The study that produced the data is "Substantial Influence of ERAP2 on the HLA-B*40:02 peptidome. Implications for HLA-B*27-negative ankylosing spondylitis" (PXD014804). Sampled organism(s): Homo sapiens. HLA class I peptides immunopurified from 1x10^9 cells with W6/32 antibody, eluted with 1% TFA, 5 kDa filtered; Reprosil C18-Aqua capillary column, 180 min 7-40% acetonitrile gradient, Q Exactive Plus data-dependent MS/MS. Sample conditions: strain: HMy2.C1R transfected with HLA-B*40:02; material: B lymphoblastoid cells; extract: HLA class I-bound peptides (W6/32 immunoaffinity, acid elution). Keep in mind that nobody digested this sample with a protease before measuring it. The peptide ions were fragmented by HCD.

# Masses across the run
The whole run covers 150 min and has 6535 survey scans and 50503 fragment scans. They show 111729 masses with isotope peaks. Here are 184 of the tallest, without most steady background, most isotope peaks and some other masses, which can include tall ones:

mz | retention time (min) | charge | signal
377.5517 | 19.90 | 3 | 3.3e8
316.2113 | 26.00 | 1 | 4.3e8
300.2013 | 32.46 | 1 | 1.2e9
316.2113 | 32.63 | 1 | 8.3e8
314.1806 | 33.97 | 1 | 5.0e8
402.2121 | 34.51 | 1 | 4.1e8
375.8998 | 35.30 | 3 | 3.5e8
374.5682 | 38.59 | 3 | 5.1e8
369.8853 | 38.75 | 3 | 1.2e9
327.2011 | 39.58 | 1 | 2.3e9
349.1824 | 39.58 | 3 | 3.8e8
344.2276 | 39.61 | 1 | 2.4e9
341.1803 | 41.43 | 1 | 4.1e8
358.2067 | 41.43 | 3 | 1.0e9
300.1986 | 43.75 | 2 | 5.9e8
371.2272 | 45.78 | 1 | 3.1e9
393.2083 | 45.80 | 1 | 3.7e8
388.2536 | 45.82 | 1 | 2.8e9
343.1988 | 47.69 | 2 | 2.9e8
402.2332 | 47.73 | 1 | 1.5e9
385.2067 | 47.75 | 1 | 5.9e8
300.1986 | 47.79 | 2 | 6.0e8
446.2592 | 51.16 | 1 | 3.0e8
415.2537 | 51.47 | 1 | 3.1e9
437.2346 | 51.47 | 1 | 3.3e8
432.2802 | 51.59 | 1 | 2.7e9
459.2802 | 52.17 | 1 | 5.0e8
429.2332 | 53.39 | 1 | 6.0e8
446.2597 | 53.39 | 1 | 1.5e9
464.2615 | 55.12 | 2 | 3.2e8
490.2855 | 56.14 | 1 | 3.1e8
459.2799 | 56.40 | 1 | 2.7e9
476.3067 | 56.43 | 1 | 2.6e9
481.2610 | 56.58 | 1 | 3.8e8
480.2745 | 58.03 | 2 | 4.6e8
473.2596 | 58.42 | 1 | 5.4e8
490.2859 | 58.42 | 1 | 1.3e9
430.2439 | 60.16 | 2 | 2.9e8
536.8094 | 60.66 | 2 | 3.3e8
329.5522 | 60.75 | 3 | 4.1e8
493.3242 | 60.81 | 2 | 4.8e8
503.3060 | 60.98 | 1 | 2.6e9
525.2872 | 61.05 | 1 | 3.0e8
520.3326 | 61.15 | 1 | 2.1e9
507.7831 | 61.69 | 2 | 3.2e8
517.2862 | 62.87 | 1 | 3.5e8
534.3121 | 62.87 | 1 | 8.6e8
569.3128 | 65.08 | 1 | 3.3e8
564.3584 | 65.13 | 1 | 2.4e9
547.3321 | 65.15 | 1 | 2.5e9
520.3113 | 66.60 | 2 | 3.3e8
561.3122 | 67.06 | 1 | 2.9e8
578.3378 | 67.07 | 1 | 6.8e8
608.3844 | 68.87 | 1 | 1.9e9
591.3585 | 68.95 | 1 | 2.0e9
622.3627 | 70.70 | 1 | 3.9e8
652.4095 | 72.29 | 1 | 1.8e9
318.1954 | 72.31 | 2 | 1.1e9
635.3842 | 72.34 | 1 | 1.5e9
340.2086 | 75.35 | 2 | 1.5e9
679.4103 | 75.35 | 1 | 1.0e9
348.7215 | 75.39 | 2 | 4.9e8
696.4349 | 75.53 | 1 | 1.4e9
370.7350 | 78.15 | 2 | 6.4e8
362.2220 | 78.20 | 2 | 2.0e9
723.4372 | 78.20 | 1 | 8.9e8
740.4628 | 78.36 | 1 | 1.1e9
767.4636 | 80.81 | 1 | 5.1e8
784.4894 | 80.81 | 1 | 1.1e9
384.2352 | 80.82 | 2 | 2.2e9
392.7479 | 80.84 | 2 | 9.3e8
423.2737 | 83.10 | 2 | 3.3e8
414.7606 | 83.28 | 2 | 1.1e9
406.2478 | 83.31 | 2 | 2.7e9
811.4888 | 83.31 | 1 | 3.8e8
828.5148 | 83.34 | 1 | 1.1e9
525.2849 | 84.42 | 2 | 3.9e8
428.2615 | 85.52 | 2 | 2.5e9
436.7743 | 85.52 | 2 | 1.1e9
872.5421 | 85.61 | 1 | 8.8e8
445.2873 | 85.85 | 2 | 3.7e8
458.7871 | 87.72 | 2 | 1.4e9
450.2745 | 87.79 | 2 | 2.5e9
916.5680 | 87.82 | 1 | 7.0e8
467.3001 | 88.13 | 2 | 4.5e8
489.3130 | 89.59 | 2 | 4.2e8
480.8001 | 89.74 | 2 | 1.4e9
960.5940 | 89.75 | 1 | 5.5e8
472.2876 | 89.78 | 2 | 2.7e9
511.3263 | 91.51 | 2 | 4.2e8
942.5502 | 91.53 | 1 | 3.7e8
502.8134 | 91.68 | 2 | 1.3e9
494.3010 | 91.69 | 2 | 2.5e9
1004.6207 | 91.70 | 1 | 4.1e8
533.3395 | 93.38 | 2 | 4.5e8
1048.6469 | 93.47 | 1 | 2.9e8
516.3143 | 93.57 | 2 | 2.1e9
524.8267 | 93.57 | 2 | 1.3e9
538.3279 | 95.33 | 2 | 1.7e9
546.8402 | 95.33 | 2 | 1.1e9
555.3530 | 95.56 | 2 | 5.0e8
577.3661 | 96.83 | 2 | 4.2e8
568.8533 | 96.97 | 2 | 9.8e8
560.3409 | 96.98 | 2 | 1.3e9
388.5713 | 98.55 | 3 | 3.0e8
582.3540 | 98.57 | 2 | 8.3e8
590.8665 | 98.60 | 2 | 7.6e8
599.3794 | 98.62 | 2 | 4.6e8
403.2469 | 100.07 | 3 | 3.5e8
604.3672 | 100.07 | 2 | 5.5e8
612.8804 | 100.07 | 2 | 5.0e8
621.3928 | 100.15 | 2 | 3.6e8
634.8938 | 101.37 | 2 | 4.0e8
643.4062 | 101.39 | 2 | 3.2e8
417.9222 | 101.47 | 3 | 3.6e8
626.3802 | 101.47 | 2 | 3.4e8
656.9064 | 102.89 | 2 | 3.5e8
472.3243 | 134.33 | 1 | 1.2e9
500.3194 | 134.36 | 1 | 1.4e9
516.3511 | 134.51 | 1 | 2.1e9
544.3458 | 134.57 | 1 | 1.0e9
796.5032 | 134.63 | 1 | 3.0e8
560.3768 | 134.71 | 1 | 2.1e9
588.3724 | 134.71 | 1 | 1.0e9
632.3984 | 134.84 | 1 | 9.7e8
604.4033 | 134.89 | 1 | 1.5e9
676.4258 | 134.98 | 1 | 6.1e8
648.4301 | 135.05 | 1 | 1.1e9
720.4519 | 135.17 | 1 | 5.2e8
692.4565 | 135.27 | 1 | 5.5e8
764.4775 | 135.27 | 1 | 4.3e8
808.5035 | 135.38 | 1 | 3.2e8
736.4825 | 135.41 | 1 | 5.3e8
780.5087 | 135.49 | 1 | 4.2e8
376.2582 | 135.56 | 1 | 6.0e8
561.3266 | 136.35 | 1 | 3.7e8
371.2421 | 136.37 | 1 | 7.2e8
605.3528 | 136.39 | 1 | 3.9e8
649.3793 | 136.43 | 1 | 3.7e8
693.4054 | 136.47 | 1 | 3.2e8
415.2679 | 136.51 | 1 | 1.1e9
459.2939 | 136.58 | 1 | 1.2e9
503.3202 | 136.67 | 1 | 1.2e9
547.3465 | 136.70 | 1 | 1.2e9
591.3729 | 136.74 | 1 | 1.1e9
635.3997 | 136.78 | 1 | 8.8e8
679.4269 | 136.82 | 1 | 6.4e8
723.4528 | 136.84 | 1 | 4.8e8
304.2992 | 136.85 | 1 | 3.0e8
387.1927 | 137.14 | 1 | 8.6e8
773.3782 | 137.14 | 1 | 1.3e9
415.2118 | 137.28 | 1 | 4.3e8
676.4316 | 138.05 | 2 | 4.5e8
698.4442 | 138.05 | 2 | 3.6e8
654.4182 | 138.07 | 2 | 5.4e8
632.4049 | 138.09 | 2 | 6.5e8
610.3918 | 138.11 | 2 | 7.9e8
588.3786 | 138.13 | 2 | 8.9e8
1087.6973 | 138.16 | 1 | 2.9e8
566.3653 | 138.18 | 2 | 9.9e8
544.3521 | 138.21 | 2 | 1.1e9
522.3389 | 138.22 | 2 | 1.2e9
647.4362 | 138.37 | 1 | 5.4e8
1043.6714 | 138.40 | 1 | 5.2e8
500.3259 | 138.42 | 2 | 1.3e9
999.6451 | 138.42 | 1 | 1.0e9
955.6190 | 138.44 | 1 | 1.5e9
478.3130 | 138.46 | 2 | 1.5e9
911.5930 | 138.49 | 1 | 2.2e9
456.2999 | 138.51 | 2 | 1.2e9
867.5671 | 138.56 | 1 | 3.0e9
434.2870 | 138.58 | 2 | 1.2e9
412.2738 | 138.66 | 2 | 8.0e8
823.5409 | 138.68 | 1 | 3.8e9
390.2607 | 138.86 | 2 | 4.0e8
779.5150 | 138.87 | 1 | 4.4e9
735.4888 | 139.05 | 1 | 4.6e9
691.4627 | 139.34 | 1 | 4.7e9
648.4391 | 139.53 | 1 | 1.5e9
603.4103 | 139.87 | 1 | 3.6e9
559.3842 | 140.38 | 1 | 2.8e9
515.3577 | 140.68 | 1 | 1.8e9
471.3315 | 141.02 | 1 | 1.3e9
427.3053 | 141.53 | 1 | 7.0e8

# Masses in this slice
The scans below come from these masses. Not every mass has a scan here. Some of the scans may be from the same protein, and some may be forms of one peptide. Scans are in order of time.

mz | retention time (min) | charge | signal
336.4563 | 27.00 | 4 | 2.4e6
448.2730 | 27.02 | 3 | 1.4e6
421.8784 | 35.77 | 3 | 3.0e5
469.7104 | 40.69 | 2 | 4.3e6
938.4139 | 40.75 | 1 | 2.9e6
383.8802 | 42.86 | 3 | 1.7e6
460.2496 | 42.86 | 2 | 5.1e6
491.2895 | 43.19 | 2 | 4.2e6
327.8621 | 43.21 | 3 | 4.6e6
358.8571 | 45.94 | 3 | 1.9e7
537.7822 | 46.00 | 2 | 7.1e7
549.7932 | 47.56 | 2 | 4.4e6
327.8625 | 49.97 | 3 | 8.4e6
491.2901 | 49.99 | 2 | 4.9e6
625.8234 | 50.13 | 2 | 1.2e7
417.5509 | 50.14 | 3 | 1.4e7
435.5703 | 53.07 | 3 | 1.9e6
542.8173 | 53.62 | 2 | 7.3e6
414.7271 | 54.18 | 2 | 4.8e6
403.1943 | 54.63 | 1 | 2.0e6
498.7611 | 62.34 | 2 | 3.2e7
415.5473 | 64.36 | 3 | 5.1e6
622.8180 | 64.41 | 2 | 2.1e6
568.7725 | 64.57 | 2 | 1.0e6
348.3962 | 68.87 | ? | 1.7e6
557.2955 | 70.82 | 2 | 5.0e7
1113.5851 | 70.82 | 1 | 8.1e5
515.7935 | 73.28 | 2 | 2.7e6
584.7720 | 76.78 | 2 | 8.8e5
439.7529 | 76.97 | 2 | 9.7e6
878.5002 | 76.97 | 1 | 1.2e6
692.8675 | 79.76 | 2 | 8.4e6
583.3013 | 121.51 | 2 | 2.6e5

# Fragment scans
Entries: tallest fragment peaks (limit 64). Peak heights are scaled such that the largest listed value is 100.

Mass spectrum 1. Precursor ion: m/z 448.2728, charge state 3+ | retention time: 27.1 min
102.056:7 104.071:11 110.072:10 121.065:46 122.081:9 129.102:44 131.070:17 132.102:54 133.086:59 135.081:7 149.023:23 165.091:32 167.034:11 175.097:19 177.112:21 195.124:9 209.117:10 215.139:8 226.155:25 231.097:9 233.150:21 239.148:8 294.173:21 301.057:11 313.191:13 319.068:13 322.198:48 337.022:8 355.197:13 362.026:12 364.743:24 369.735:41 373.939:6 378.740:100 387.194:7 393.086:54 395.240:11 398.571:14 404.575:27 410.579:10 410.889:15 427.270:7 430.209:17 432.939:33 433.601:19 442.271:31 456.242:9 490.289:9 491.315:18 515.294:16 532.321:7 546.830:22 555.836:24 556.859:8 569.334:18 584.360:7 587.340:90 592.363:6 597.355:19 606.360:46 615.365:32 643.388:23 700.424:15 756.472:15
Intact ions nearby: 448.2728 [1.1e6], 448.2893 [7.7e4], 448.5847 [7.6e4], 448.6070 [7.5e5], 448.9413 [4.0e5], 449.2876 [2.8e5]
Ranked matches:
1) TERKKLPKETL | high
From: Coatomer subunit alpha (COPA, P53621)
Ion assignments:
| m/z | ion |
|---|---|
| 102.056 | immonium E |
| 132.102 | y1+ |
| 215.139 | y2-H2O+ |
| 226.155 | internal PK |
| 231.097 | b2+ |
| 233.150 | y2+ |
| 294.173 | y5++ |
| 313.191 | b5-H2O++ |
| 322.198 | b5++ |
| 355.197 | internal PKE |
| 369.735 | b6-H2O++ |
| 378.740 | b6++ |
| 387.194 | b3+ |
| 427.270 | b7++ |
| 442.271 | precursor-H2O+++ |
| 456.242 | internal PKET |
| 490.289 | y4+ |
| 491.315 | b8++ |
| 515.294 | b4+ |
| 546.830 | b9-H2O++ |
| 555.836 | b9++ |
| 556.859 | y9++ |
| 569.334 | y5-H2O+ |
| 587.340 | y5+ |
| 597.355 | b10-H2O++ |
| 606.360 | b10++ |
| 643.388 | b5+ |
| 700.424 | y6+ |
| 756.472 | b6+ |

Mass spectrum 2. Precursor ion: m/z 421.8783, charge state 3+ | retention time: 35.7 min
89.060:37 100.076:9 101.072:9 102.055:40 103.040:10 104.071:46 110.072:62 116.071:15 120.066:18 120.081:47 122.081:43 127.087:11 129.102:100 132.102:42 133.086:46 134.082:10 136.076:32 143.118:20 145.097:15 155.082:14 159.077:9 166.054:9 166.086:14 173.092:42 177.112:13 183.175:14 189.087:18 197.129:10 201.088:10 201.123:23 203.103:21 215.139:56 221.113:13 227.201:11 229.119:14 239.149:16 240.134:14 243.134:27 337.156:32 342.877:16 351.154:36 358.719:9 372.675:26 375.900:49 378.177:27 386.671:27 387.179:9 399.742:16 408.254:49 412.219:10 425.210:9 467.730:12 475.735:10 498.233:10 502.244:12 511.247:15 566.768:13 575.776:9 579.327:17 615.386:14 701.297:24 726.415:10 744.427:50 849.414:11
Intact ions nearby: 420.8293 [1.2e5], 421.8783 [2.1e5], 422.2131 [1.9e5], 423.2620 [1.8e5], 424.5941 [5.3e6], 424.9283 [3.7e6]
Ranked matches:
1) LEATSEHFKTT | high
From: Vesicle-associated membrane protein 8 (VAMP8, Q9BV40)
Ion assignments:
| m/z | ion |
|---|---|
| 102.055 | y1-H2O+ |
| 110.072 | immonium H |
| 120.066 | y1+ |
| 120.081 | immonium F |
| 203.103 | y2-H2O+ |
| 215.139 | a2+ |
| 221.113 | y2+ |
| 243.134 | b2+ |
| 425.210 | y7++ |
| 475.735 | y8++ |
| 502.244 | b5+ |
| 511.247 | y9++ |
| 566.768 | y10-H2O++ |
| 575.776 | y10++ |
| 849.414 | y7+ |

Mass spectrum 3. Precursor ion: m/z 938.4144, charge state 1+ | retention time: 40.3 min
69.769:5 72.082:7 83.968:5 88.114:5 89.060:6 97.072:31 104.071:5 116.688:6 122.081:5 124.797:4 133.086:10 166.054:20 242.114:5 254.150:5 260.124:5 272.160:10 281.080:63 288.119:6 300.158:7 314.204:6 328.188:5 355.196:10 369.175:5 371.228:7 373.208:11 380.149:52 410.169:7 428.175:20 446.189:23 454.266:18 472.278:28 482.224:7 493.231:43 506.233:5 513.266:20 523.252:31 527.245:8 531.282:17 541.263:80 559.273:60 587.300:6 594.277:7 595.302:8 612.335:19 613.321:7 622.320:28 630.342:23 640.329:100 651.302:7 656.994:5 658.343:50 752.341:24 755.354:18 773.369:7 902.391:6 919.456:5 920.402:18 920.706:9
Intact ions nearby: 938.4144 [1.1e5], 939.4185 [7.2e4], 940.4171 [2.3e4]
Ranked matches:
1) GETGTLVDM[+15.9949] | high
From: T-complex protein 1 subunit gamma (CCT3, P49368)
Ion assignments:
| m/z | ion |
|---|---|
| 72.082 | immonium V |
| 166.054 | y1+ |
| 254.150 | internal GTL-H2O |
| 260.124 | a3+ |
| 272.160 | internal GTL |
| 281.080 | y2+ |
| 288.119 | b3+ |
| 328.188 | internal LVD |
| 371.228 | internal GTLV |
| 373.208 | internal TGTL |
| 380.149 | y3+ |
| 428.175 | b5-H2O+ |
| 446.189 | b5+ |
| 493.231 | y4+ |
| 531.282 | a6+ |
| 541.263 | b6-H2O+ |
| 559.273 | b6+ |
| 587.300 | y6-CH4SO+ |
| 594.277 | y5+ |
| 630.342 | a7+ |
| 640.329 | b7-H2O+ |
| 651.302 | y6+ |
| 658.343 | b7+ |
| 755.354 | b8-H2O+ |
| 773.369 | b8+ |
| 920.402 | precursor-H2O+ |

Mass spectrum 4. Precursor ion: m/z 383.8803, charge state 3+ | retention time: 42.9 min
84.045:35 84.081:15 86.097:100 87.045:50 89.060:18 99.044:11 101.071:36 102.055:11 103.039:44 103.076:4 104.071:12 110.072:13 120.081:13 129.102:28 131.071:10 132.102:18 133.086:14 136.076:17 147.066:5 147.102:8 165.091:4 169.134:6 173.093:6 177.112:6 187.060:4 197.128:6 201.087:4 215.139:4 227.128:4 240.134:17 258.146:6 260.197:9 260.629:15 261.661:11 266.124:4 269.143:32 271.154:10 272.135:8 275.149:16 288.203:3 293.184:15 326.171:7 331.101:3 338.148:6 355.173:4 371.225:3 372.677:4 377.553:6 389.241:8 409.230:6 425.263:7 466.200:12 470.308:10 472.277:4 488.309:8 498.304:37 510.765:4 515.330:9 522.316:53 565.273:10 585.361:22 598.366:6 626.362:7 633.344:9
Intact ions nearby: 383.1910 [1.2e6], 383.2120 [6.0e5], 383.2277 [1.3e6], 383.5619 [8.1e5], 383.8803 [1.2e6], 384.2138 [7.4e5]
Ranked matches:
1) AEHQVPVEKL | high
From: Microtubule-actin cross-linking factor 1, isoforms 1/2/3/4/5 (MACF1, Q9UPN3)
Ion assignments:
| m/z | ion |
|---|---|
| 84.045 | immonium E-H2O |
| 84.081 | immonium K-NH3 |
| 86.097 | immonium L/I |
| 101.071 | immonium Q |
| 102.055 | immonium E |
| 110.072 | immonium H |
| 132.102 | y1+ |
| 173.093 | a2+ |
| 201.087 | b2+ |
| 260.197 | y2+ |
| 293.184 | y5++ |
| 326.171 | internal PVE |
| 338.148 | b3+ |
| 371.225 | y3-H2O+ |
| 389.241 | y3+ |
| 488.309 | y4+ |
| 565.273 | b5+ |
| 585.361 | y5+ |

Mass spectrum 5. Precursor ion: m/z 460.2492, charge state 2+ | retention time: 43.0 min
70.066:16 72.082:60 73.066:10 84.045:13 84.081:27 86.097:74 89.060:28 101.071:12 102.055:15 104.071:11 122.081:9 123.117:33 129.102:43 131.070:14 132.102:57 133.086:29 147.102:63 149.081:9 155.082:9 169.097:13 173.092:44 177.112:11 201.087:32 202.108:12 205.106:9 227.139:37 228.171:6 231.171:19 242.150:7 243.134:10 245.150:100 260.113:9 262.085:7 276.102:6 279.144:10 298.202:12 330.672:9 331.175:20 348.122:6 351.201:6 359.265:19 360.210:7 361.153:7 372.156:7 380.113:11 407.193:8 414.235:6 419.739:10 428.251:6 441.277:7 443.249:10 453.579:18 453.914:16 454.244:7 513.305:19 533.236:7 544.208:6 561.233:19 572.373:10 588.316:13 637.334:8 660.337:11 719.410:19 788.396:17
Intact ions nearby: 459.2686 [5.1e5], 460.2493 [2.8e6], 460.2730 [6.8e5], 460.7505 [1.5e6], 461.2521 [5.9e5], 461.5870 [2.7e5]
Ranked matches:
1) KDVAVM[+15.9949]QL | low
2) KVVEGM[+15.9949]QL | low
From: Coatomer subunit alpha (COPA, P53621), if the peptide is right
Ion assignments for the first candidate:
| m/z | ion |
|---|---|
| 72.082 | immonium V |
| 84.045 | immonium Q-NH3 |
| 84.081 | immonium K-NH3 |
| 86.097 | immonium L/I |
| 101.071 | immonium Q |
| 132.102 | y1+ |
| 242.150 | y2-H2O+ |
| 243.134 | y2-NH3+ |
| 330.672 | b6++ |
| 407.193 | y3+ |
| 414.235 | b4+ |
| 428.251 | precursor-CH4SO++ |
| 513.305 | b5+ |
| 660.337 | b6+ |
| 788.396 | b7+ |

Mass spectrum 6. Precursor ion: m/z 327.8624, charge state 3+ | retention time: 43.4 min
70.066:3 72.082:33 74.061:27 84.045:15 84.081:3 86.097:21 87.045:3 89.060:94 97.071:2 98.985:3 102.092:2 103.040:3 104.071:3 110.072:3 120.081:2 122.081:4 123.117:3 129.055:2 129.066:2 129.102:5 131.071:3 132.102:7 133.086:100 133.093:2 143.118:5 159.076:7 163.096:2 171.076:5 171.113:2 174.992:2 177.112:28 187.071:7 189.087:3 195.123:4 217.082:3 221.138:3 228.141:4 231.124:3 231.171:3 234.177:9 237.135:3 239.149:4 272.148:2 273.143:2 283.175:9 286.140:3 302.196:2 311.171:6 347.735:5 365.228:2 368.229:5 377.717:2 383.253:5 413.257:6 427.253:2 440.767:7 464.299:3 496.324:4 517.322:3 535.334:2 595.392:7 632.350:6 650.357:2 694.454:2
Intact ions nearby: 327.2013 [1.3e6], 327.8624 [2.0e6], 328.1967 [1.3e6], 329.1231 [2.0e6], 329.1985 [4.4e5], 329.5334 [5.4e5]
Ranked matches:
1) TDAVVKHVL | high
From: Coatomer subunit alpha (COPA, P53621)
Ion assignments:
| m/z | ion |
|---|---|
| 72.082 | immonium V |
| 74.061 | a1+ |
| 84.081 | immonium K-NH3 |
| 86.097 | immonium L/I |
| 110.072 | immonium H |
| 132.102 | y1+ |
| 189.087 | a2+ |
| 217.082 | b2+ |
| 231.171 | y2+ |
| 286.140 | internal DAV |
| 347.735 | y6++ |
| 365.228 | internal VKH |
| 368.229 | y3+ |
| 383.253 | y7++ |
| 440.767 | y8++ |
| 464.299 | internal VVKH |
| 496.324 | y4+ |
| 595.392 | y5+ |
| 694.454 | y6+ |

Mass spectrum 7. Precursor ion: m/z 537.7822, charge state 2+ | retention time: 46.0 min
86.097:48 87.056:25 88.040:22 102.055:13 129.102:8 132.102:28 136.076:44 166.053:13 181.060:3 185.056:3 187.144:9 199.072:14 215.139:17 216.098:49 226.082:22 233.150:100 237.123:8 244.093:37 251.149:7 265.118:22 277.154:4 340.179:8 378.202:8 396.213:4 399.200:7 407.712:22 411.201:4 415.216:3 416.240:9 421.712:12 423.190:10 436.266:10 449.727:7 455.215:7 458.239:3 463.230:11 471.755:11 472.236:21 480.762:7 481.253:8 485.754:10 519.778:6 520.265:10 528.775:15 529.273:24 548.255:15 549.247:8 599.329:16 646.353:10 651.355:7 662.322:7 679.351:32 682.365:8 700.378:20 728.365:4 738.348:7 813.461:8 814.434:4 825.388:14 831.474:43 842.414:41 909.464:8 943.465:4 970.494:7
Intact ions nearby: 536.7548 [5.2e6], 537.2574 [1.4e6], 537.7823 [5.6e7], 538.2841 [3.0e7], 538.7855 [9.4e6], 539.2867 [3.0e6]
Ranked matches:
1) NEGKHLYTL | high
From: Small ribosomal subunit protein RACK1 (RACK1, P63244)
Ion assignments:
| m/z | ion |
|---|---|
| 86.097 | immonium L/I |
| 87.056 | a1+ |
| 102.055 | immonium E |
| 132.102 | y1+ |
| 136.076 | immonium Y |
| 215.139 | y2-H2O+ |
| 216.098 | a2+ |
| 226.082 | b2-H2O+ |
| 233.150 | y2+ |
| 237.123 | internal YT-CO |
| 244.093 | b2+ |
| 251.149 | internal HL |
| 265.118 | internal YT |
| 277.154 | internal LY |
| 340.179 | b6++ |
| 378.202 | y3-H2O+ |
| 396.213 | y3+ |
| 411.201 | b4-H2O+ |
| 416.240 | y7++ |
| 421.712 | b7++ |
| 436.266 | internal GKHL |
| 463.230 | b8-H2O++ |
| 471.755 | y8-H2O++ |
| 472.236 | b8++ |
| 480.762 | y8++ |
| 528.775 | precursor-H2O++ |
| 529.273 | precursor-NH3++ |
| 548.255 | b5-H2O+ |
| 549.247 | b5-NH3+ |
| 646.353 | y5+ |
| 651.355 | a6+ |
| 662.322 | b6-NH3+ |
| 679.351 | b6+ |
| 813.461 | y7-H2O+ |
| 825.388 | b7-NH3+ |
| 831.474 | y7+ |
| 842.414 | b7+ |
| 943.465 | b8+ |

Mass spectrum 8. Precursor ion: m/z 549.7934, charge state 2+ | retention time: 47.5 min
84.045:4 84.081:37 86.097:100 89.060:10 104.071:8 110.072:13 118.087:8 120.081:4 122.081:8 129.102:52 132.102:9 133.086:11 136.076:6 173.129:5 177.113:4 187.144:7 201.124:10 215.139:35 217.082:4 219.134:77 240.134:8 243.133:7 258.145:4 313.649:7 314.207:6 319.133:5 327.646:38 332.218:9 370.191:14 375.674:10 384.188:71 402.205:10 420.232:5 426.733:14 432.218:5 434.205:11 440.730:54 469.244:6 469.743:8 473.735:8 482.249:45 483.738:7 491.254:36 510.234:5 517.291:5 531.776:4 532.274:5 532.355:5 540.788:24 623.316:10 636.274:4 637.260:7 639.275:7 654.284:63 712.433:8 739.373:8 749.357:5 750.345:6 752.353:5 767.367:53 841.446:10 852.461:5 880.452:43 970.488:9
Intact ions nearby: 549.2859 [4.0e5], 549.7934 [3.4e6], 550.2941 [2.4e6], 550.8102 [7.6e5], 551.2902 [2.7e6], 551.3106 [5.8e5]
Ranked matches:
1) KEDGSHILTV | high
From: DmX-like protein 2 (DMXL2, Q8TDJ6)
Ion assignments:
| m/z | ion |
|---|---|
| 84.045 | immonium E-H2O |
| 84.081 | immonium K-NH3 |
| 86.097 | immonium L/I |
| 110.072 | immonium H |
| 118.087 | y1+ |
| 187.144 | internal LT-CO |
| 201.124 | y2-H2O+ |
| 215.139 | internal LT |
| 219.134 | y2+ |
| 240.134 | b2-H2O+ |
| 258.145 | b2+ |
| 314.207 | y3-H2O+ |
| 319.133 | b6-NH3++ |
| 327.646 | b6++ |
| 332.218 | y3+ |
| 375.674 | b7-NH3++ |
| 384.188 | b7++ |
| 432.218 | b8-NH3++ |
| 440.730 | b8++ |
| 482.249 | b9-H2O++ |
| 491.254 | b9++ |
| 540.788 | precursor-H2O++ |
| 636.274 | b6-H2O+ |
| 637.260 | b6-NH3+ |
| 654.284 | b6+ |
| 739.373 | a7+ |
| 749.357 | b7-H2O+ |
| 750.345 | b7-NH3+ |
| 767.367 | b7+ |
| 841.446 | y8+ |
| 852.461 | a8+ |
| 880.452 | b8+ |
| 970.488 | y9+ |

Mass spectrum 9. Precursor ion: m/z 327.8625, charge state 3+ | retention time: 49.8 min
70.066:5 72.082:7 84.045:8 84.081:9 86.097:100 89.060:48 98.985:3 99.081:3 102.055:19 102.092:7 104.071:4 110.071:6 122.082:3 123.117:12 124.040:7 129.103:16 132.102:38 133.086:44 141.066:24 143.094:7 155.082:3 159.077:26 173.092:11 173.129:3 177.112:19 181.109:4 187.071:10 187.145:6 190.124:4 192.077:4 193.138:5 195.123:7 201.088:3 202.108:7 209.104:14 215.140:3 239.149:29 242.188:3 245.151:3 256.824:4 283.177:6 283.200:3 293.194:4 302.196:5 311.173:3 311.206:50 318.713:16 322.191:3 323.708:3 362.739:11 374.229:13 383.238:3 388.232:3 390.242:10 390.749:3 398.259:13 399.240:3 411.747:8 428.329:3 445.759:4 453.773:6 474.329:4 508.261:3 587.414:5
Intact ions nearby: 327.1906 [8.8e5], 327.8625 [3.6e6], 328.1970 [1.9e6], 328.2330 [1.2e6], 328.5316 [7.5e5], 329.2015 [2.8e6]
Ranked matches:
1) GEAHLKTIL | high
From: Deoxyribose-phosphate aldolase (DERA, Q9Y315)
Ion assignments:
| m/z | ion |
|---|---|
| 84.045 | immonium E-H2O |
| 84.081 | immonium K-NH3 |
| 86.097 | immonium L/I |
| 102.055 | immonium E |
| 110.071 | immonium H |
| 132.102 | y1+ |
| 159.077 | a2+ |
| 187.071 | b2+ |
| 322.191 | precursor-NH3+++ |
| 362.739 | y6++ |
| 398.259 | y7++ |
| 453.773 | y8-H2O++ |
| 474.329 | y4+ |
| 587.414 | y5+ |

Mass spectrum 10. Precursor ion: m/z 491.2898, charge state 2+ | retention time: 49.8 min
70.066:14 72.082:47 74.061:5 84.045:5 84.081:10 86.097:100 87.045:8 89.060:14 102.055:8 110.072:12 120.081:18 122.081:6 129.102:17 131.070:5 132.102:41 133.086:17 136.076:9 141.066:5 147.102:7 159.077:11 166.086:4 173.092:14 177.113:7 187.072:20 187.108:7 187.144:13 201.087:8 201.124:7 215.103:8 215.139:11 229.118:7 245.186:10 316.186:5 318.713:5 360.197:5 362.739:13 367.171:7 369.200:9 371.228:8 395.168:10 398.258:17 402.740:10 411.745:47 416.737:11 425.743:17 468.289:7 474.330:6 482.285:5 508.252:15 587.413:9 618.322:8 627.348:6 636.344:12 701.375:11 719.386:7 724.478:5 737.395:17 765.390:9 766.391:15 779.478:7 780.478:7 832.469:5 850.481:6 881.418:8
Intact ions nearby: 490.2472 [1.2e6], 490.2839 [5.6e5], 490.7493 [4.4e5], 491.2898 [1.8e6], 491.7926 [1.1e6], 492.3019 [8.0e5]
Same neutral mass as scan 9, at another charge and at about the same time. Recurring here: scan 9's b2+, y1+, y4+, y5+, y6++ and y7++.
Ranked matches:
1) GEAHLKTIL | high
From: Deoxyribose-phosphate aldolase (DERA, Q9Y315)
Ion assignments:
| m/z | ion |
|---|---|
| 74.061 | immonium T |
| 84.045 | immonium E-H2O |
| 84.081 | immonium K-NH3 |
| 86.097 | immonium L/I |
| 102.055 | immonium E |
| 110.072 | immonium H |
| 132.102 | y1+ |
| 159.077 | a2+ |
| 173.092 | internal EA-CO |
| 187.072 | b2+ |
| 187.144 | internal TI-CO |
| 201.087 | internal EA |
| 215.139 | internal TI |
| 245.186 | y2+ |
| 360.197 | b7-H2O++ |
| 362.739 | y6++ |
| 367.171 | a4+ |
| 369.200 | b7++ |
| 395.168 | b4+ |
| 398.258 | y7++ |
| 416.737 | b8-H2O++ |
| 425.743 | b8++ |
| 474.330 | y4+ |
| 482.285 | precursor-H2O++ |
| 508.252 | b5+ |
| 587.413 | y5+ |
| 636.344 | b6+ |
| 719.386 | b7-H2O+ |
| 724.478 | y6+ |
| 737.395 | b7+ |
| 832.469 | b8-H2O+ |
| 850.481 | b8+ |

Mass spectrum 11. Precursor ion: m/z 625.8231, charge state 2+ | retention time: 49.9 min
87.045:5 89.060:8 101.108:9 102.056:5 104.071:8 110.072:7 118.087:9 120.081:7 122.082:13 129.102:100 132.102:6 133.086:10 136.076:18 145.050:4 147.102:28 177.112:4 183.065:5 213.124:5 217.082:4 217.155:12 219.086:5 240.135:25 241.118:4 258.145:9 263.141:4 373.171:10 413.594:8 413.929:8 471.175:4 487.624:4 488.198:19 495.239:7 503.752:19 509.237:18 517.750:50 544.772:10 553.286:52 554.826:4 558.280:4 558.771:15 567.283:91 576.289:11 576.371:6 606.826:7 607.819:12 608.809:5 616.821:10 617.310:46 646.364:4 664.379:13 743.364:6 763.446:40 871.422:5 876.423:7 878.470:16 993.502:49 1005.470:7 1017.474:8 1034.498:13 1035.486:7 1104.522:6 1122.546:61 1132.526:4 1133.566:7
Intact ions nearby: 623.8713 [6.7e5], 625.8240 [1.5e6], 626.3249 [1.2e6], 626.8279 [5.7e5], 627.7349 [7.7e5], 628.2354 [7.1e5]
Ranked matches:
1) KEDDVRQYVV | high
From: Small ribosomal subunit protein eS6 (RPS6, P62753)
Ion assignments:
| m/z | ion |
|---|---|
| 101.108 | a1+ |
| 102.056 | immonium E |
| 118.087 | y1+ |
| 136.076 | immonium Y |
| 217.155 | y2+ |
| 240.135 | b2-H2O+ |
| 241.118 | b2-NH3+ |
| 258.145 | b2+ |
| 263.141 | internal YV |
| 373.171 | b3+ |
| 471.175 | b4-NH3+ |
| 488.198 | b4+ |
| 509.237 | b8-NH3++ |
| 517.750 | b8++ |
| 558.280 | b9-H2O++ |
| 558.771 | b9-NH3++ |
| 567.283 | b9++ |
| 616.821 | precursor-H2O++ |
| 617.310 | precursor-NH3++ |
| 664.379 | y5+ |
| 743.364 | b6+ |
| 763.446 | y6+ |
| 871.422 | b7+ |
| 878.470 | y7+ |
| 993.502 | y8+ |
| 1017.474 | b8-NH3+ |
| 1034.498 | b8+ |
| 1104.522 | y9-H2O+ |
| 1122.546 | y9+ |
| 1133.566 | b9+ |

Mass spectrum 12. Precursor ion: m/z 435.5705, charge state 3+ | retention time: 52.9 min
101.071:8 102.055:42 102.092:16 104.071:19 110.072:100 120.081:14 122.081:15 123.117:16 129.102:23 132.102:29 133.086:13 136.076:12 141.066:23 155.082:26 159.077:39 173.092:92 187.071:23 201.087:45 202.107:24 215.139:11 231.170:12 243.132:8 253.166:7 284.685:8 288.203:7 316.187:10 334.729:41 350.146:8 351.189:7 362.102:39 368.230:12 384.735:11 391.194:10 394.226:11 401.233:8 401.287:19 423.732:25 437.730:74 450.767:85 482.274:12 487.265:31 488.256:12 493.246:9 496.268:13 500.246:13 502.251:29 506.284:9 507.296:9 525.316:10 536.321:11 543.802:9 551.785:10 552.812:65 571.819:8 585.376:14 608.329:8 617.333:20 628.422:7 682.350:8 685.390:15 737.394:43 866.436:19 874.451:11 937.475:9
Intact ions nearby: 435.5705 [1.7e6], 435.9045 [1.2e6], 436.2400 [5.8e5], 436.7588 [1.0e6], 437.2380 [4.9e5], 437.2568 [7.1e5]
Ranked matches:
1) AELRPDSPAHVL | high
From: Dual specificity protein phosphatase 2 (DUSP2, Q05923)
Ion assignments:
| m/z | ion |
|---|---|
| 102.055 | immonium E |
| 110.072 | immonium H |
| 132.102 | y1+ |
| 173.092 | a2+ |
| 201.087 | b2+ |
| 231.170 | y2+ |
| 368.230 | y3+ |
| 482.274 | internal LRPD |
| 487.265 | y9-H2O++ |
| 496.268 | y9++ |
| 536.321 | y5+ |
| 543.802 | y10-H2O++ |
| 552.812 | y10++ |
| 608.329 | y11-H2O++ |
| 617.333 | y11++ |
| 682.350 | b6+ |
| 866.436 | b8+ |
| 937.475 | b9+ |

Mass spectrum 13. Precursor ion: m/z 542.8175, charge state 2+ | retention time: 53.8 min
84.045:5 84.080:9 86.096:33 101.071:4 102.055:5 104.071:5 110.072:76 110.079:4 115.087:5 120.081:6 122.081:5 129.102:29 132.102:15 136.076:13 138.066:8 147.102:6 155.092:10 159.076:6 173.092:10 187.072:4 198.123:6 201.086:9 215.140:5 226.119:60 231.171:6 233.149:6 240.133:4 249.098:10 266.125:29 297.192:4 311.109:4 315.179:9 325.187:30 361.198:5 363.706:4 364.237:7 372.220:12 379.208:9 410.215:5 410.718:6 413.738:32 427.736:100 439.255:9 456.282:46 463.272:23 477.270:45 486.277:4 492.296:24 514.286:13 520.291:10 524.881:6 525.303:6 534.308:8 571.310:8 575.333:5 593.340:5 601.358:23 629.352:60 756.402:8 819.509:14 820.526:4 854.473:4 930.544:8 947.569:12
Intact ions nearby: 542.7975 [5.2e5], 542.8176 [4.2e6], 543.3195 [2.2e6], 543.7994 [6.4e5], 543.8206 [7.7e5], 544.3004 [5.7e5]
Ranked matches:
1) HQLLHPQVL | high
From: Negative elongation factor C/D (NELFCD, Q8IXH7)
Ion assignments:
| m/z | ion |
|---|---|
| 84.045 | immonium Q-NH3 |
| 86.096 | immonium L/I |
| 101.071 | immonium Q |
| 110.072 | immonium H |
| 132.102 | y1+ |
| 198.123 | internal PQ-CO |
| 226.119 | internal PQ |
| 231.171 | y2+ |
| 249.098 | b2-NH3+ |
| 266.125 | b2+ |
| 315.179 | b5++ |
| 325.187 | internal PQV |
| 361.198 | b3-H2O+ |
| 363.706 | b6++ |
| 364.237 | internal LLH |
| 379.208 | b3+ |
| 427.736 | b7++ |
| 439.255 | y4-NH3+ |
| 456.282 | y4+ |
| 477.270 | b8++ |
| 492.296 | b4+ |
| 534.308 | precursor-NH3++ |
| 593.340 | y5+ |
| 601.358 | a5+ |
| 629.352 | b5+ |
| 819.509 | y7+ |
| 930.544 | y8-NH3+ |
| 947.569 | y8+ |

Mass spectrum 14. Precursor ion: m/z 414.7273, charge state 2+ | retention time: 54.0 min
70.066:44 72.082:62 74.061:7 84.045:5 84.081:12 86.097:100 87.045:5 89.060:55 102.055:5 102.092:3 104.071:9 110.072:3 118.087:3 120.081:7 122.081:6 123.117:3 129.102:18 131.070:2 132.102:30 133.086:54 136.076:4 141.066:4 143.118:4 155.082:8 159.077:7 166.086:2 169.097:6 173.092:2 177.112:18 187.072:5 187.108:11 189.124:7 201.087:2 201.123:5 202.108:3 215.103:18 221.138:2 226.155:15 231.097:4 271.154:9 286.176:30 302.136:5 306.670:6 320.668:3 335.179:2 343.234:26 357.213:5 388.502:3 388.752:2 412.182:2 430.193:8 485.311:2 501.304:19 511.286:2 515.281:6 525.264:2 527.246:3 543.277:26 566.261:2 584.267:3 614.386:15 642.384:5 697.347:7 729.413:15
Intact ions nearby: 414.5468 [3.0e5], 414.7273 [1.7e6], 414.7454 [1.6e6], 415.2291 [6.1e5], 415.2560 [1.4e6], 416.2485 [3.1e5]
Ranked matches:
1) GEKDIPGL | high
From: Small ribosomal subunit protein eS6 (RPS6, P62753)
Ion assignments:
| m/z | ion |
|---|---|
| 70.066 | immonium P |
| 84.045 | immonium E-H2O |
| 84.081 | immonium K-NH3 |
| 86.097 | immonium L/I |
| 102.055 | immonium E |
| 132.102 | y1+ |
| 159.077 | a2+ |
| 187.072 | b2+ |
| 189.124 | y2+ |
| 286.176 | y3+ |
| 320.668 | b6++ |
| 357.213 | internal KDI |
| 412.182 | b4-H2O+ |
| 430.193 | b4+ |
| 515.281 | a5+ |
| 525.264 | b5-H2O+ |
| 543.277 | b5+ |
| 642.384 | y6+ |
| 697.347 | b7+ |

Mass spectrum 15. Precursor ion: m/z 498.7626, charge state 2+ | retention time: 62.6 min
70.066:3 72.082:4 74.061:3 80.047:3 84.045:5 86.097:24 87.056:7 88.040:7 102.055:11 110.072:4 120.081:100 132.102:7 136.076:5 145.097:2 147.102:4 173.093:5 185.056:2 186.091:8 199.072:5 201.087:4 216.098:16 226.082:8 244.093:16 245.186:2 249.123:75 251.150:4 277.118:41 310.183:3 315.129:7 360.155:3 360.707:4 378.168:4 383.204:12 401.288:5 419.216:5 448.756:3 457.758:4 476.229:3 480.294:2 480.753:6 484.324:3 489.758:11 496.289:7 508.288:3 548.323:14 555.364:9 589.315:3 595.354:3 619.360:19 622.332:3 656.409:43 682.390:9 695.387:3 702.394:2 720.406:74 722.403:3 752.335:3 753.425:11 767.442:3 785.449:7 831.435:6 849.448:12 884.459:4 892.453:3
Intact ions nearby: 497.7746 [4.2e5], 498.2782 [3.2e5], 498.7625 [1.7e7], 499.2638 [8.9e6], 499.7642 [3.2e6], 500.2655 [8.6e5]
Ranked matches:
1) FETAM[+15.9949]RLL | high
From: Coatomer subunit alpha (COPA, P53621)
Ion assignments:
| m/z | ion |
|---|---|
| 74.061 | immonium T |
| 84.045 | immonium E-H2O |
| 86.097 | immonium L/I |
| 102.055 | immonium E |
| 120.081 | immonium F |
| 132.102 | y1+ |
| 145.097 | internal TA-CO |
| 173.093 | internal TA |
| 245.186 | y2+ |
| 249.123 | a2+ |
| 277.118 | b2+ |
| 310.183 | y5++ |
| 360.155 | b3-H2O+ |
| 360.707 | y6++ |
| 378.168 | b3+ |
| 401.288 | y3+ |
| 476.229 | internal TAM[+15.9949]R |
| 484.324 | y4-CH4SO+ |
| 489.758 | precursor-H2O++ |
| 548.323 | y4+ |
| 555.364 | y5-CH4SO+ |
| 619.360 | y5+ |
| 656.409 | y6-CH4SO+ |
| 702.394 | y6-H2O+ |
| 720.406 | y6+ |
| 752.335 | b6+ |
| 785.449 | y7-CH4SO+ |
| 831.435 | y7-H2O+ |
| 849.448 | y7+ |
Likely co-fragmented peptide: NEASVLHNL, charge 2, m/z 498.76; its peaks: b2+ 244.093, b3+ 315.129, y3+ 383.204, y4+ 496.289, y5+ 595.354, y6+ 682.390, y7+ 753.425

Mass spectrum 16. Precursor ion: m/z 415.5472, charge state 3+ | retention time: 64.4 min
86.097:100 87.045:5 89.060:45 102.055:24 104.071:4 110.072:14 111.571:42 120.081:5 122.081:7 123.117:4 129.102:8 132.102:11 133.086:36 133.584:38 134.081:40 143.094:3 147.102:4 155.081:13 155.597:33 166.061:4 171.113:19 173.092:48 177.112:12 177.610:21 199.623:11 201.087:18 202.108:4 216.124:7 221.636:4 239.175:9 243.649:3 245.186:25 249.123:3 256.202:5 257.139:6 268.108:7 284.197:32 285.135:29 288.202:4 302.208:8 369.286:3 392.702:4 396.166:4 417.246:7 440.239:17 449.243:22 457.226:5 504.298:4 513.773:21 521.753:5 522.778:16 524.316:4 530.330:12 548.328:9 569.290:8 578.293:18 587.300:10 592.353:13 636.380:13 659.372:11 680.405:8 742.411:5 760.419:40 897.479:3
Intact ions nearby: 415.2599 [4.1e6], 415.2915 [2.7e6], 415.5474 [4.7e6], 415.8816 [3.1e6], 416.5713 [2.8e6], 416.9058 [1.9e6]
Ranked matches:
1) AEFHTELERL | high
From: 26S proteasome non-ATPase regulatory subunit 8 (PSMD8, P48556)
Ion assignments:
| m/z | ion |
|---|---|
| 86.097 | immonium L/I |
| 102.055 | immonium E |
| 110.072 | immonium H |
| 120.081 | immonium F |
| 132.102 | y1+ |
| 173.092 | a2+ |
| 201.087 | b2+ |
| 288.202 | y2+ |
| 417.246 | y3+ |
| 440.239 | y7-H2O++ |
| 449.243 | y7++ |
| 513.773 | y8-H2O++ |
| 522.778 | y8++ |
| 530.330 | y4+ |
| 578.293 | y9-H2O++ |
| 587.300 | y9++ |
| 659.372 | y5+ |
| 742.411 | y6-H2O+ |
| 760.419 | y6+ |
| 897.479 | y7+ |

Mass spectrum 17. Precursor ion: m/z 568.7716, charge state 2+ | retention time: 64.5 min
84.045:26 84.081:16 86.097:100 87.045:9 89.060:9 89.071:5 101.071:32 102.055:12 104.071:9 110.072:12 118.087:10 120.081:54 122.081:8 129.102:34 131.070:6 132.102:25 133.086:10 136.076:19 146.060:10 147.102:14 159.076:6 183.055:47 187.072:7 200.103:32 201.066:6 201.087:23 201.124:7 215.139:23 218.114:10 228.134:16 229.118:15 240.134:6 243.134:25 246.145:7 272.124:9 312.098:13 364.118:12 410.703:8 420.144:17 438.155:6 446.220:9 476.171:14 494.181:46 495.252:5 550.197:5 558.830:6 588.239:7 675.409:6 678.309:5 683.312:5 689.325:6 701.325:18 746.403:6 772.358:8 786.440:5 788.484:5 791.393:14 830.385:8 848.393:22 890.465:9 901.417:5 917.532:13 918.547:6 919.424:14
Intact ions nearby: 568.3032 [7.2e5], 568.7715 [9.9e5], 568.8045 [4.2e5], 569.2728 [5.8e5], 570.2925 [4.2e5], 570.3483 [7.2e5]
Ranked matches:
1) GEHTYLFAQA | fairly high
From: Negative elongation factor C/D (NELFCD, Q8IXH7)
Ion assignments:
| m/z | ion |
|---|---|
| 84.045 | immonium E-H2O |
| 86.097 | immonium L/I |
| 101.071 | immonium Q |
| 102.055 | immonium E |
| 110.072 | immonium H |
| 120.081 | immonium F |
| 136.076 | immonium Y |
| 159.076 | a2+ |
| 187.072 | b2+ |
| 200.103 | y2-H2O+ |
| 201.087 | y2-NH3+ |
| 218.114 | y2+ |
| 272.124 | y3-NH3+ |
| 588.239 | b5+ |
| 683.312 | b6-H2O+ |
| 701.325 | b6+ |
| 830.385 | b7-H2O+ |
| 848.393 | b7+ |
| 901.417 | b8-H2O+ |
| 919.424 | b8+ |

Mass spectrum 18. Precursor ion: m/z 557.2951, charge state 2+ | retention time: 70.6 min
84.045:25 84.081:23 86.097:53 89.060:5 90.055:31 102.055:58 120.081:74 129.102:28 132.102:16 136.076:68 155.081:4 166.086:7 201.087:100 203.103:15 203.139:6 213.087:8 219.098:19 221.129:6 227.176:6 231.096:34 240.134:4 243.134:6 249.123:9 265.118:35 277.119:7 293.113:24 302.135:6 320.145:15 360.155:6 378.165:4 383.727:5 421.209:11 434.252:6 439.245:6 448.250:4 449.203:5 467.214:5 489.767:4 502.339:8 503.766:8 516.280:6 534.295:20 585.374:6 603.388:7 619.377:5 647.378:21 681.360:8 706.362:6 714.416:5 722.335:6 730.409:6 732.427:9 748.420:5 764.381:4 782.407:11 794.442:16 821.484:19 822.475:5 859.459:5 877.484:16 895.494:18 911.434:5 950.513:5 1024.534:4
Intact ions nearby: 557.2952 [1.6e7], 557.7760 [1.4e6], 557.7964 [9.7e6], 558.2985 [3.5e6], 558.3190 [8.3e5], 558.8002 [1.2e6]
Ranked matches:
1) YEKILFTEA | high
From: 26S proteasome non-ATPase regulatory subunit 8 (PSMD8, P48556)
Ion assignments:
| m/z | ion |
|---|---|
| 84.045 | immonium E-H2O |
| 84.081 | immonium K-NH3 |
| 86.097 | immonium L/I |
| 90.055 | y1+ |
| 102.055 | immonium E |
| 120.081 | immonium F |
| 136.076 | immonium Y |
| 201.087 | y2-H2O+ |
| 203.103 | internal TE-CO |
| 213.087 | internal TE-H2O |
| 219.098 | y2+ |
| 221.129 | internal FT-CO |
| 227.176 | internal IL |
| 231.096 | internal TE |
| 249.123 | internal FT |
| 265.118 | a2+ |
| 293.113 | b2+ |
| 302.135 | y3-H2O+ |
| 320.145 | y3+ |
| 360.155 | internal FTE-H2O |
| 378.165 | internal FTE |
| 421.209 | b3+ |
| 439.245 | b7-H2O++ |
| 448.250 | b7++ |
| 449.203 | y4-H2O+ |
| 467.214 | y4+ |
| 502.339 | internal KILF |
| 503.766 | b8-H2O++ |
| 516.280 | b4-H2O+ |
| 534.295 | b4+ |
| 619.377 | a5+ |
| 647.378 | b5+ |
| 794.442 | b6+ |
| 821.484 | y7+ |
| 877.484 | b7-H2O+ |
| 895.494 | b7+ |
| 950.513 | y8+ |
| 1024.534 | b8+ |

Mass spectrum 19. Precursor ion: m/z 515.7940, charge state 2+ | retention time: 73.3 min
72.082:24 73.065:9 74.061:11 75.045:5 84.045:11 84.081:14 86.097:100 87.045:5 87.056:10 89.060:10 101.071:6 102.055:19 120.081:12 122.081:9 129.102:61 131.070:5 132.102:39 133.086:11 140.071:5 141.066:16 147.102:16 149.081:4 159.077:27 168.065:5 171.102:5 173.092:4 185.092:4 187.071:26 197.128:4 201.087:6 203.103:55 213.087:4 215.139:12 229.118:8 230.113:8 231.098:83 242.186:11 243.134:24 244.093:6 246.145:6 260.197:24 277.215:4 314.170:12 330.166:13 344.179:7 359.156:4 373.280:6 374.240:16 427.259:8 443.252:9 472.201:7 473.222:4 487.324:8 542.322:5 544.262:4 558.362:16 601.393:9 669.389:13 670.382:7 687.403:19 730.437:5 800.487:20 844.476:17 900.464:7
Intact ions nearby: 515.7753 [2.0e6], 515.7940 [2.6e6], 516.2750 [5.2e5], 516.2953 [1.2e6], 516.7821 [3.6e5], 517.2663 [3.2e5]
Ranked matches:
1) TEIEALKNL | high
From: Maternal embryonic leucine zipper kinase (MELK, Q14680)
Ion assignments:
| m/z | ion |
|---|---|
| 74.061 | a1+ |
| 84.045 | immonium E-H2O |
| 84.081 | immonium K-NH3 |
| 86.097 | immonium L/I |
| 87.056 | immonium N |
| 102.055 | immonium E |
| 132.102 | y1+ |
| 173.092 | internal EA-CO |
| 201.087 | internal EA |
| 203.103 | a2+ |
| 213.087 | b2-H2O+ |
| 215.139 | internal EI-CO |
| 229.118 | y2-NH3+ |
| 231.098 | b2+ |
| 242.186 | internal LK |
| 243.134 | internal EI |
| 246.145 | y2+ |
| 314.170 | internal IEA |
| 344.179 | b3+ |
| 374.240 | y3+ |
| 473.222 | b4+ |
| 487.324 | y4+ |
| 544.262 | b5+ |
| 558.362 | y5+ |
| 669.389 | y6-H2O+ |
| 670.382 | y6-NH3+ |
| 687.403 | y6+ |
| 800.487 | y7+ |

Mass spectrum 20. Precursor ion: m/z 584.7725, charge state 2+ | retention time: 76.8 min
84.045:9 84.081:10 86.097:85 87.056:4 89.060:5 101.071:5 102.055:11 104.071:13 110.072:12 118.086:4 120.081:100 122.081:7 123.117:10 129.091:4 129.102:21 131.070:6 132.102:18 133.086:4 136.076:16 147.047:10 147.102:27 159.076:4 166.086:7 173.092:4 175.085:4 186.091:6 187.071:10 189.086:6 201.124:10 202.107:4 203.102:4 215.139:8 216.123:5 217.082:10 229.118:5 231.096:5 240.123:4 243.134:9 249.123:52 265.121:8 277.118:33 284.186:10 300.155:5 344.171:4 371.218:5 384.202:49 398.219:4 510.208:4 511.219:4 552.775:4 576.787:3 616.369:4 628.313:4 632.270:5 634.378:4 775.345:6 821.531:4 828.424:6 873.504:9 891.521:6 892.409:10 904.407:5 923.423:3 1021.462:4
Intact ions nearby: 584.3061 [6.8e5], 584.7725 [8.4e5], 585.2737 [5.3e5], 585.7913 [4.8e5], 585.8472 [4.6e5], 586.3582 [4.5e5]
Ranked matches:
1) FEFLHTEM[+15.9949]V | high
From: Trafficking protein particle complex subunit 6A (TRAPPC6A, O75865)
Ion assignments:
| m/z | ion |
|---|---|
| 84.045 | immonium E-H2O |
| 86.097 | immonium L/I |
| 102.055 | immonium E |
| 110.072 | immonium H |
| 118.086 | y1+ |
| 120.081 | immonium F |
| 201.124 | y2-CH4SO+ |
| 203.102 | internal TE-CO |
| 231.096 | internal TE |
| 249.123 | a2+ |
| 265.121 | y2+ |
| 277.118 | b2+ |
| 398.219 | internal FLH |
| 632.270 | y5+ |
| 828.424 | y7-CH4SO+ |
| 892.409 | y7+ |
| 904.407 | b7+ |
| 1021.462 | y8+ |

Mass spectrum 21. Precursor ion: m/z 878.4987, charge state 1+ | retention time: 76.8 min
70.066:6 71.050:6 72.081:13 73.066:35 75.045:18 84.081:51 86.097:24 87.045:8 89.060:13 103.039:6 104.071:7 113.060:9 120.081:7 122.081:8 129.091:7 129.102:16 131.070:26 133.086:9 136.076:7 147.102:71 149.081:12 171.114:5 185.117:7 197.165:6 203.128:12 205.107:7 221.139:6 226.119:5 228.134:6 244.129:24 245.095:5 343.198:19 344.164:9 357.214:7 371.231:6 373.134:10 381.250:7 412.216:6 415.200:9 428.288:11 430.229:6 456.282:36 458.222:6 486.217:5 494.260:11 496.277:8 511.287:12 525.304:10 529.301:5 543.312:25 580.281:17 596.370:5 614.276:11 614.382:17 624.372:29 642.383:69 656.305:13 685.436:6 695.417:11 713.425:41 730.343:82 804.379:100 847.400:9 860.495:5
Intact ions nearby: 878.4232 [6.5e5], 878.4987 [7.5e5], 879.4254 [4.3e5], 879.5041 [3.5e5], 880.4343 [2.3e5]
Ranked matches:
1) KDVLSVAF | fairly high
From: Small ribosomal subunit protein RACK1 (RACK1, P63244)
Ion assignments:
| m/z | ion |
|---|---|
| 72.081 | immonium V |
| 84.081 | immonium K-NH3 |
| 86.097 | immonium L/I |
| 120.081 | immonium F |
| 244.129 | b2+ |
| 343.198 | b3+ |
| 371.231 | internal LSVA |
| 428.288 | a4+ |
| 456.282 | b4+ |
| 525.304 | b5-H2O+ |
| 543.312 | b5+ |
| 624.372 | b6-H2O+ |
| 642.383 | b6+ |
| 713.425 | b7+ |
| 860.495 | precursor-H2O+ |

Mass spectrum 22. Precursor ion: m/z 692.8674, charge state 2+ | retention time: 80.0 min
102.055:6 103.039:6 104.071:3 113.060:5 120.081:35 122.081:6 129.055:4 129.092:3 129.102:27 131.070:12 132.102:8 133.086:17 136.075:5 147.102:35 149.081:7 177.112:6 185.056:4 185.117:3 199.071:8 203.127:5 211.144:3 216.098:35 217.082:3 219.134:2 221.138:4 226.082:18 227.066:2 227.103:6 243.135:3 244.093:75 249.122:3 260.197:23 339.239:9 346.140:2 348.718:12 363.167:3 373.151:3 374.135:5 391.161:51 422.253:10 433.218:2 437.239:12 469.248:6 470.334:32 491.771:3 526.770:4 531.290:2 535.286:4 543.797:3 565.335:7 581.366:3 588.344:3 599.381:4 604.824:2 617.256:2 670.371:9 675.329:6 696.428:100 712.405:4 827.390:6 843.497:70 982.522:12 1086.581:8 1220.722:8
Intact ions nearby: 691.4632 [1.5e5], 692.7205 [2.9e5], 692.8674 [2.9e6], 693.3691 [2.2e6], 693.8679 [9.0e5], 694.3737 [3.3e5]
Ranked matches: none found

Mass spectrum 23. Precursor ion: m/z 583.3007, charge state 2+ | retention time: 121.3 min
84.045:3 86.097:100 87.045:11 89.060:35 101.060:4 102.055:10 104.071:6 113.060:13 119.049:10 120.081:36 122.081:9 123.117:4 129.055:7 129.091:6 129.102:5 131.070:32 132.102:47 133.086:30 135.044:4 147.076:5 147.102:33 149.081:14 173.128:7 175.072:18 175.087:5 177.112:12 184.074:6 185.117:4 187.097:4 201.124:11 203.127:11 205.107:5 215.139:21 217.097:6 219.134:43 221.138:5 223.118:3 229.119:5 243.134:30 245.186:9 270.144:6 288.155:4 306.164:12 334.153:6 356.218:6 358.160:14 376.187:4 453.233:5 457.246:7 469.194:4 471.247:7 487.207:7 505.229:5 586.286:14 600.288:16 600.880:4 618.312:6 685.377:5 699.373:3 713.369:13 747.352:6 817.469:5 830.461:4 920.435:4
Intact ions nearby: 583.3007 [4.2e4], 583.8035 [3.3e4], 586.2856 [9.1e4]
Ranked matches:
1) LEIEDLFSSL | high
From: Protein PALS1 (PALS1, Q8N3R9)
Ion assignments:
| m/z | ion |
|---|---|
| 84.045 | immonium E-H2O |
| 86.097 | immonium L/I |
| 102.055 | immonium E |
| 120.081 | immonium F |
| 132.102 | y1+ |
| 147.076 | internal SS-CO |
| 175.072 | internal SS |
| 201.124 | y2-H2O+ |
| 215.139 | a2+ |
| 219.134 | y2+ |
| 229.119 | internal DL |
| 243.134 | b2+ |
| 288.155 | y3-H2O+ |
| 306.164 | y3+ |
| 356.218 | b3+ |
| 358.160 | internal IED |
| 376.187 | internal DLF |
| 453.233 | y4+ |
| 471.247 | internal IEDL |
| 487.207 | internal EIED |
| 505.229 | internal EDLF |
| 600.288 | b5+ |
| 685.377 | a6+ |
| 713.369 | b6+ |

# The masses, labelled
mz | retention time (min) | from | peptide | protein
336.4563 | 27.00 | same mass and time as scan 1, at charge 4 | TERKKLPKETL | COPA
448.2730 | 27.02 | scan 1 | TERKKLPKETL | COPA
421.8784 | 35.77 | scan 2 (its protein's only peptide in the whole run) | LEATSEHFKTT | VAMP8 (rests on one peptide)
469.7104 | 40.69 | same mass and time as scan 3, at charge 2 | GETGTLVDM[+15.9949] | CCT3
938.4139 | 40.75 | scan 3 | GETGTLVDM[+15.9949] | CCT3
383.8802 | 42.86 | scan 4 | AEHQVPVEKL | MACF1
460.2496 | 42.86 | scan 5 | KDVAVM[+15.9949]QL (only a guess) | COPA, if the peptide is right
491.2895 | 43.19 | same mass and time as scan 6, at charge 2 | TDAVVKHVL | COPA
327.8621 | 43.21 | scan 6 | TDAVVKHVL | COPA
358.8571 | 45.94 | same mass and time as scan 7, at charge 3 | NEGKHLYTL | RACK1
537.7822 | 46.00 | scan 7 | NEGKHLYTL | RACK1
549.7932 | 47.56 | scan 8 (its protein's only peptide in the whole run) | KEDGSHILTV | DMXL2 (rests on one peptide)
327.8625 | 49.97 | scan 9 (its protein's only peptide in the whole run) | GEAHLKTIL | DERA (rests on one peptide)
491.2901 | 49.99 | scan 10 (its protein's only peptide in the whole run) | GEAHLKTIL | DERA (rests on one peptide)
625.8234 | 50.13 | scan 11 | KEDDVRQYVV | RPS6
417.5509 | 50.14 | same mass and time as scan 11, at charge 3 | KEDDVRQYVV | RPS6
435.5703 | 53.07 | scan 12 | AELRPDSPAHVL | DUSP2
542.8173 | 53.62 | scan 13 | HQLLHPQVL | NELFCD
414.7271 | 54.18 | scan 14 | GEKDIPGL | RPS6
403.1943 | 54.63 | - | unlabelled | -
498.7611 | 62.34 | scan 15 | FETAM[+15.9949]RLL | COPA
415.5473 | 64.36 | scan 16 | AEFHTELERL | PSMD8
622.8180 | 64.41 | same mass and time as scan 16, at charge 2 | AEFHTELERL | PSMD8
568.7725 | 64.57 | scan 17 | GEHTYLFAQA | NELFCD
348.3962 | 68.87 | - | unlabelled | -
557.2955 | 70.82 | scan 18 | YEKILFTEA | PSMD8
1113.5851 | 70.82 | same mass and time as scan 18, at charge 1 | YEKILFTEA | PSMD8
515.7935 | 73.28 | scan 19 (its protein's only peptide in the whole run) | TEIEALKNL | MELK (rests on one peptide)
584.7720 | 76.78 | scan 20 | FEFLHTEM[+15.9949]V | TRAPPC6A
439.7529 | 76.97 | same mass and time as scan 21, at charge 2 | KDVLSVAF | RACK1
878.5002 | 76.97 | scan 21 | KDVLSVAF | RACK1
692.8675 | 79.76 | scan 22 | unlabelled | -
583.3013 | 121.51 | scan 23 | LEIEDLFSSL | PALS1

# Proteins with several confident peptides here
- Scans 1, 6 and 15: 3 peptides of Coatomer subunit alpha (COPA, P53621). These scans cover residues 193-201, 936-943 and 1068-1078 of its 1224 residues. Scan 5 may belong here too.
- Scans 7 and 21: 2 peptides of Small ribosomal subunit protein RACK1 (RACK1, P63244). These scans cover residues 106-113 and 222-230 of its 317 residues.
- Scans 11 and 14: 2 peptides of Small ribosomal subunit protein eS6 (RPS6, P62753). These scans cover residues 117-124 and 149-158 of its 249 residues.
- Scans 13 and 17: 2 peptides of Negative elongation factor C/D (NELFCD, Q8IXH7). These scans cover residues 234-243 and 462-470 of its 590 residues.
- Scans 16 and 18: 2 peptides of 26S proteasome non-ATPase regulatory subunit 8 (PSMD8, P48556). These scans cover residues 206-215 and 279-287 of its 350 residues.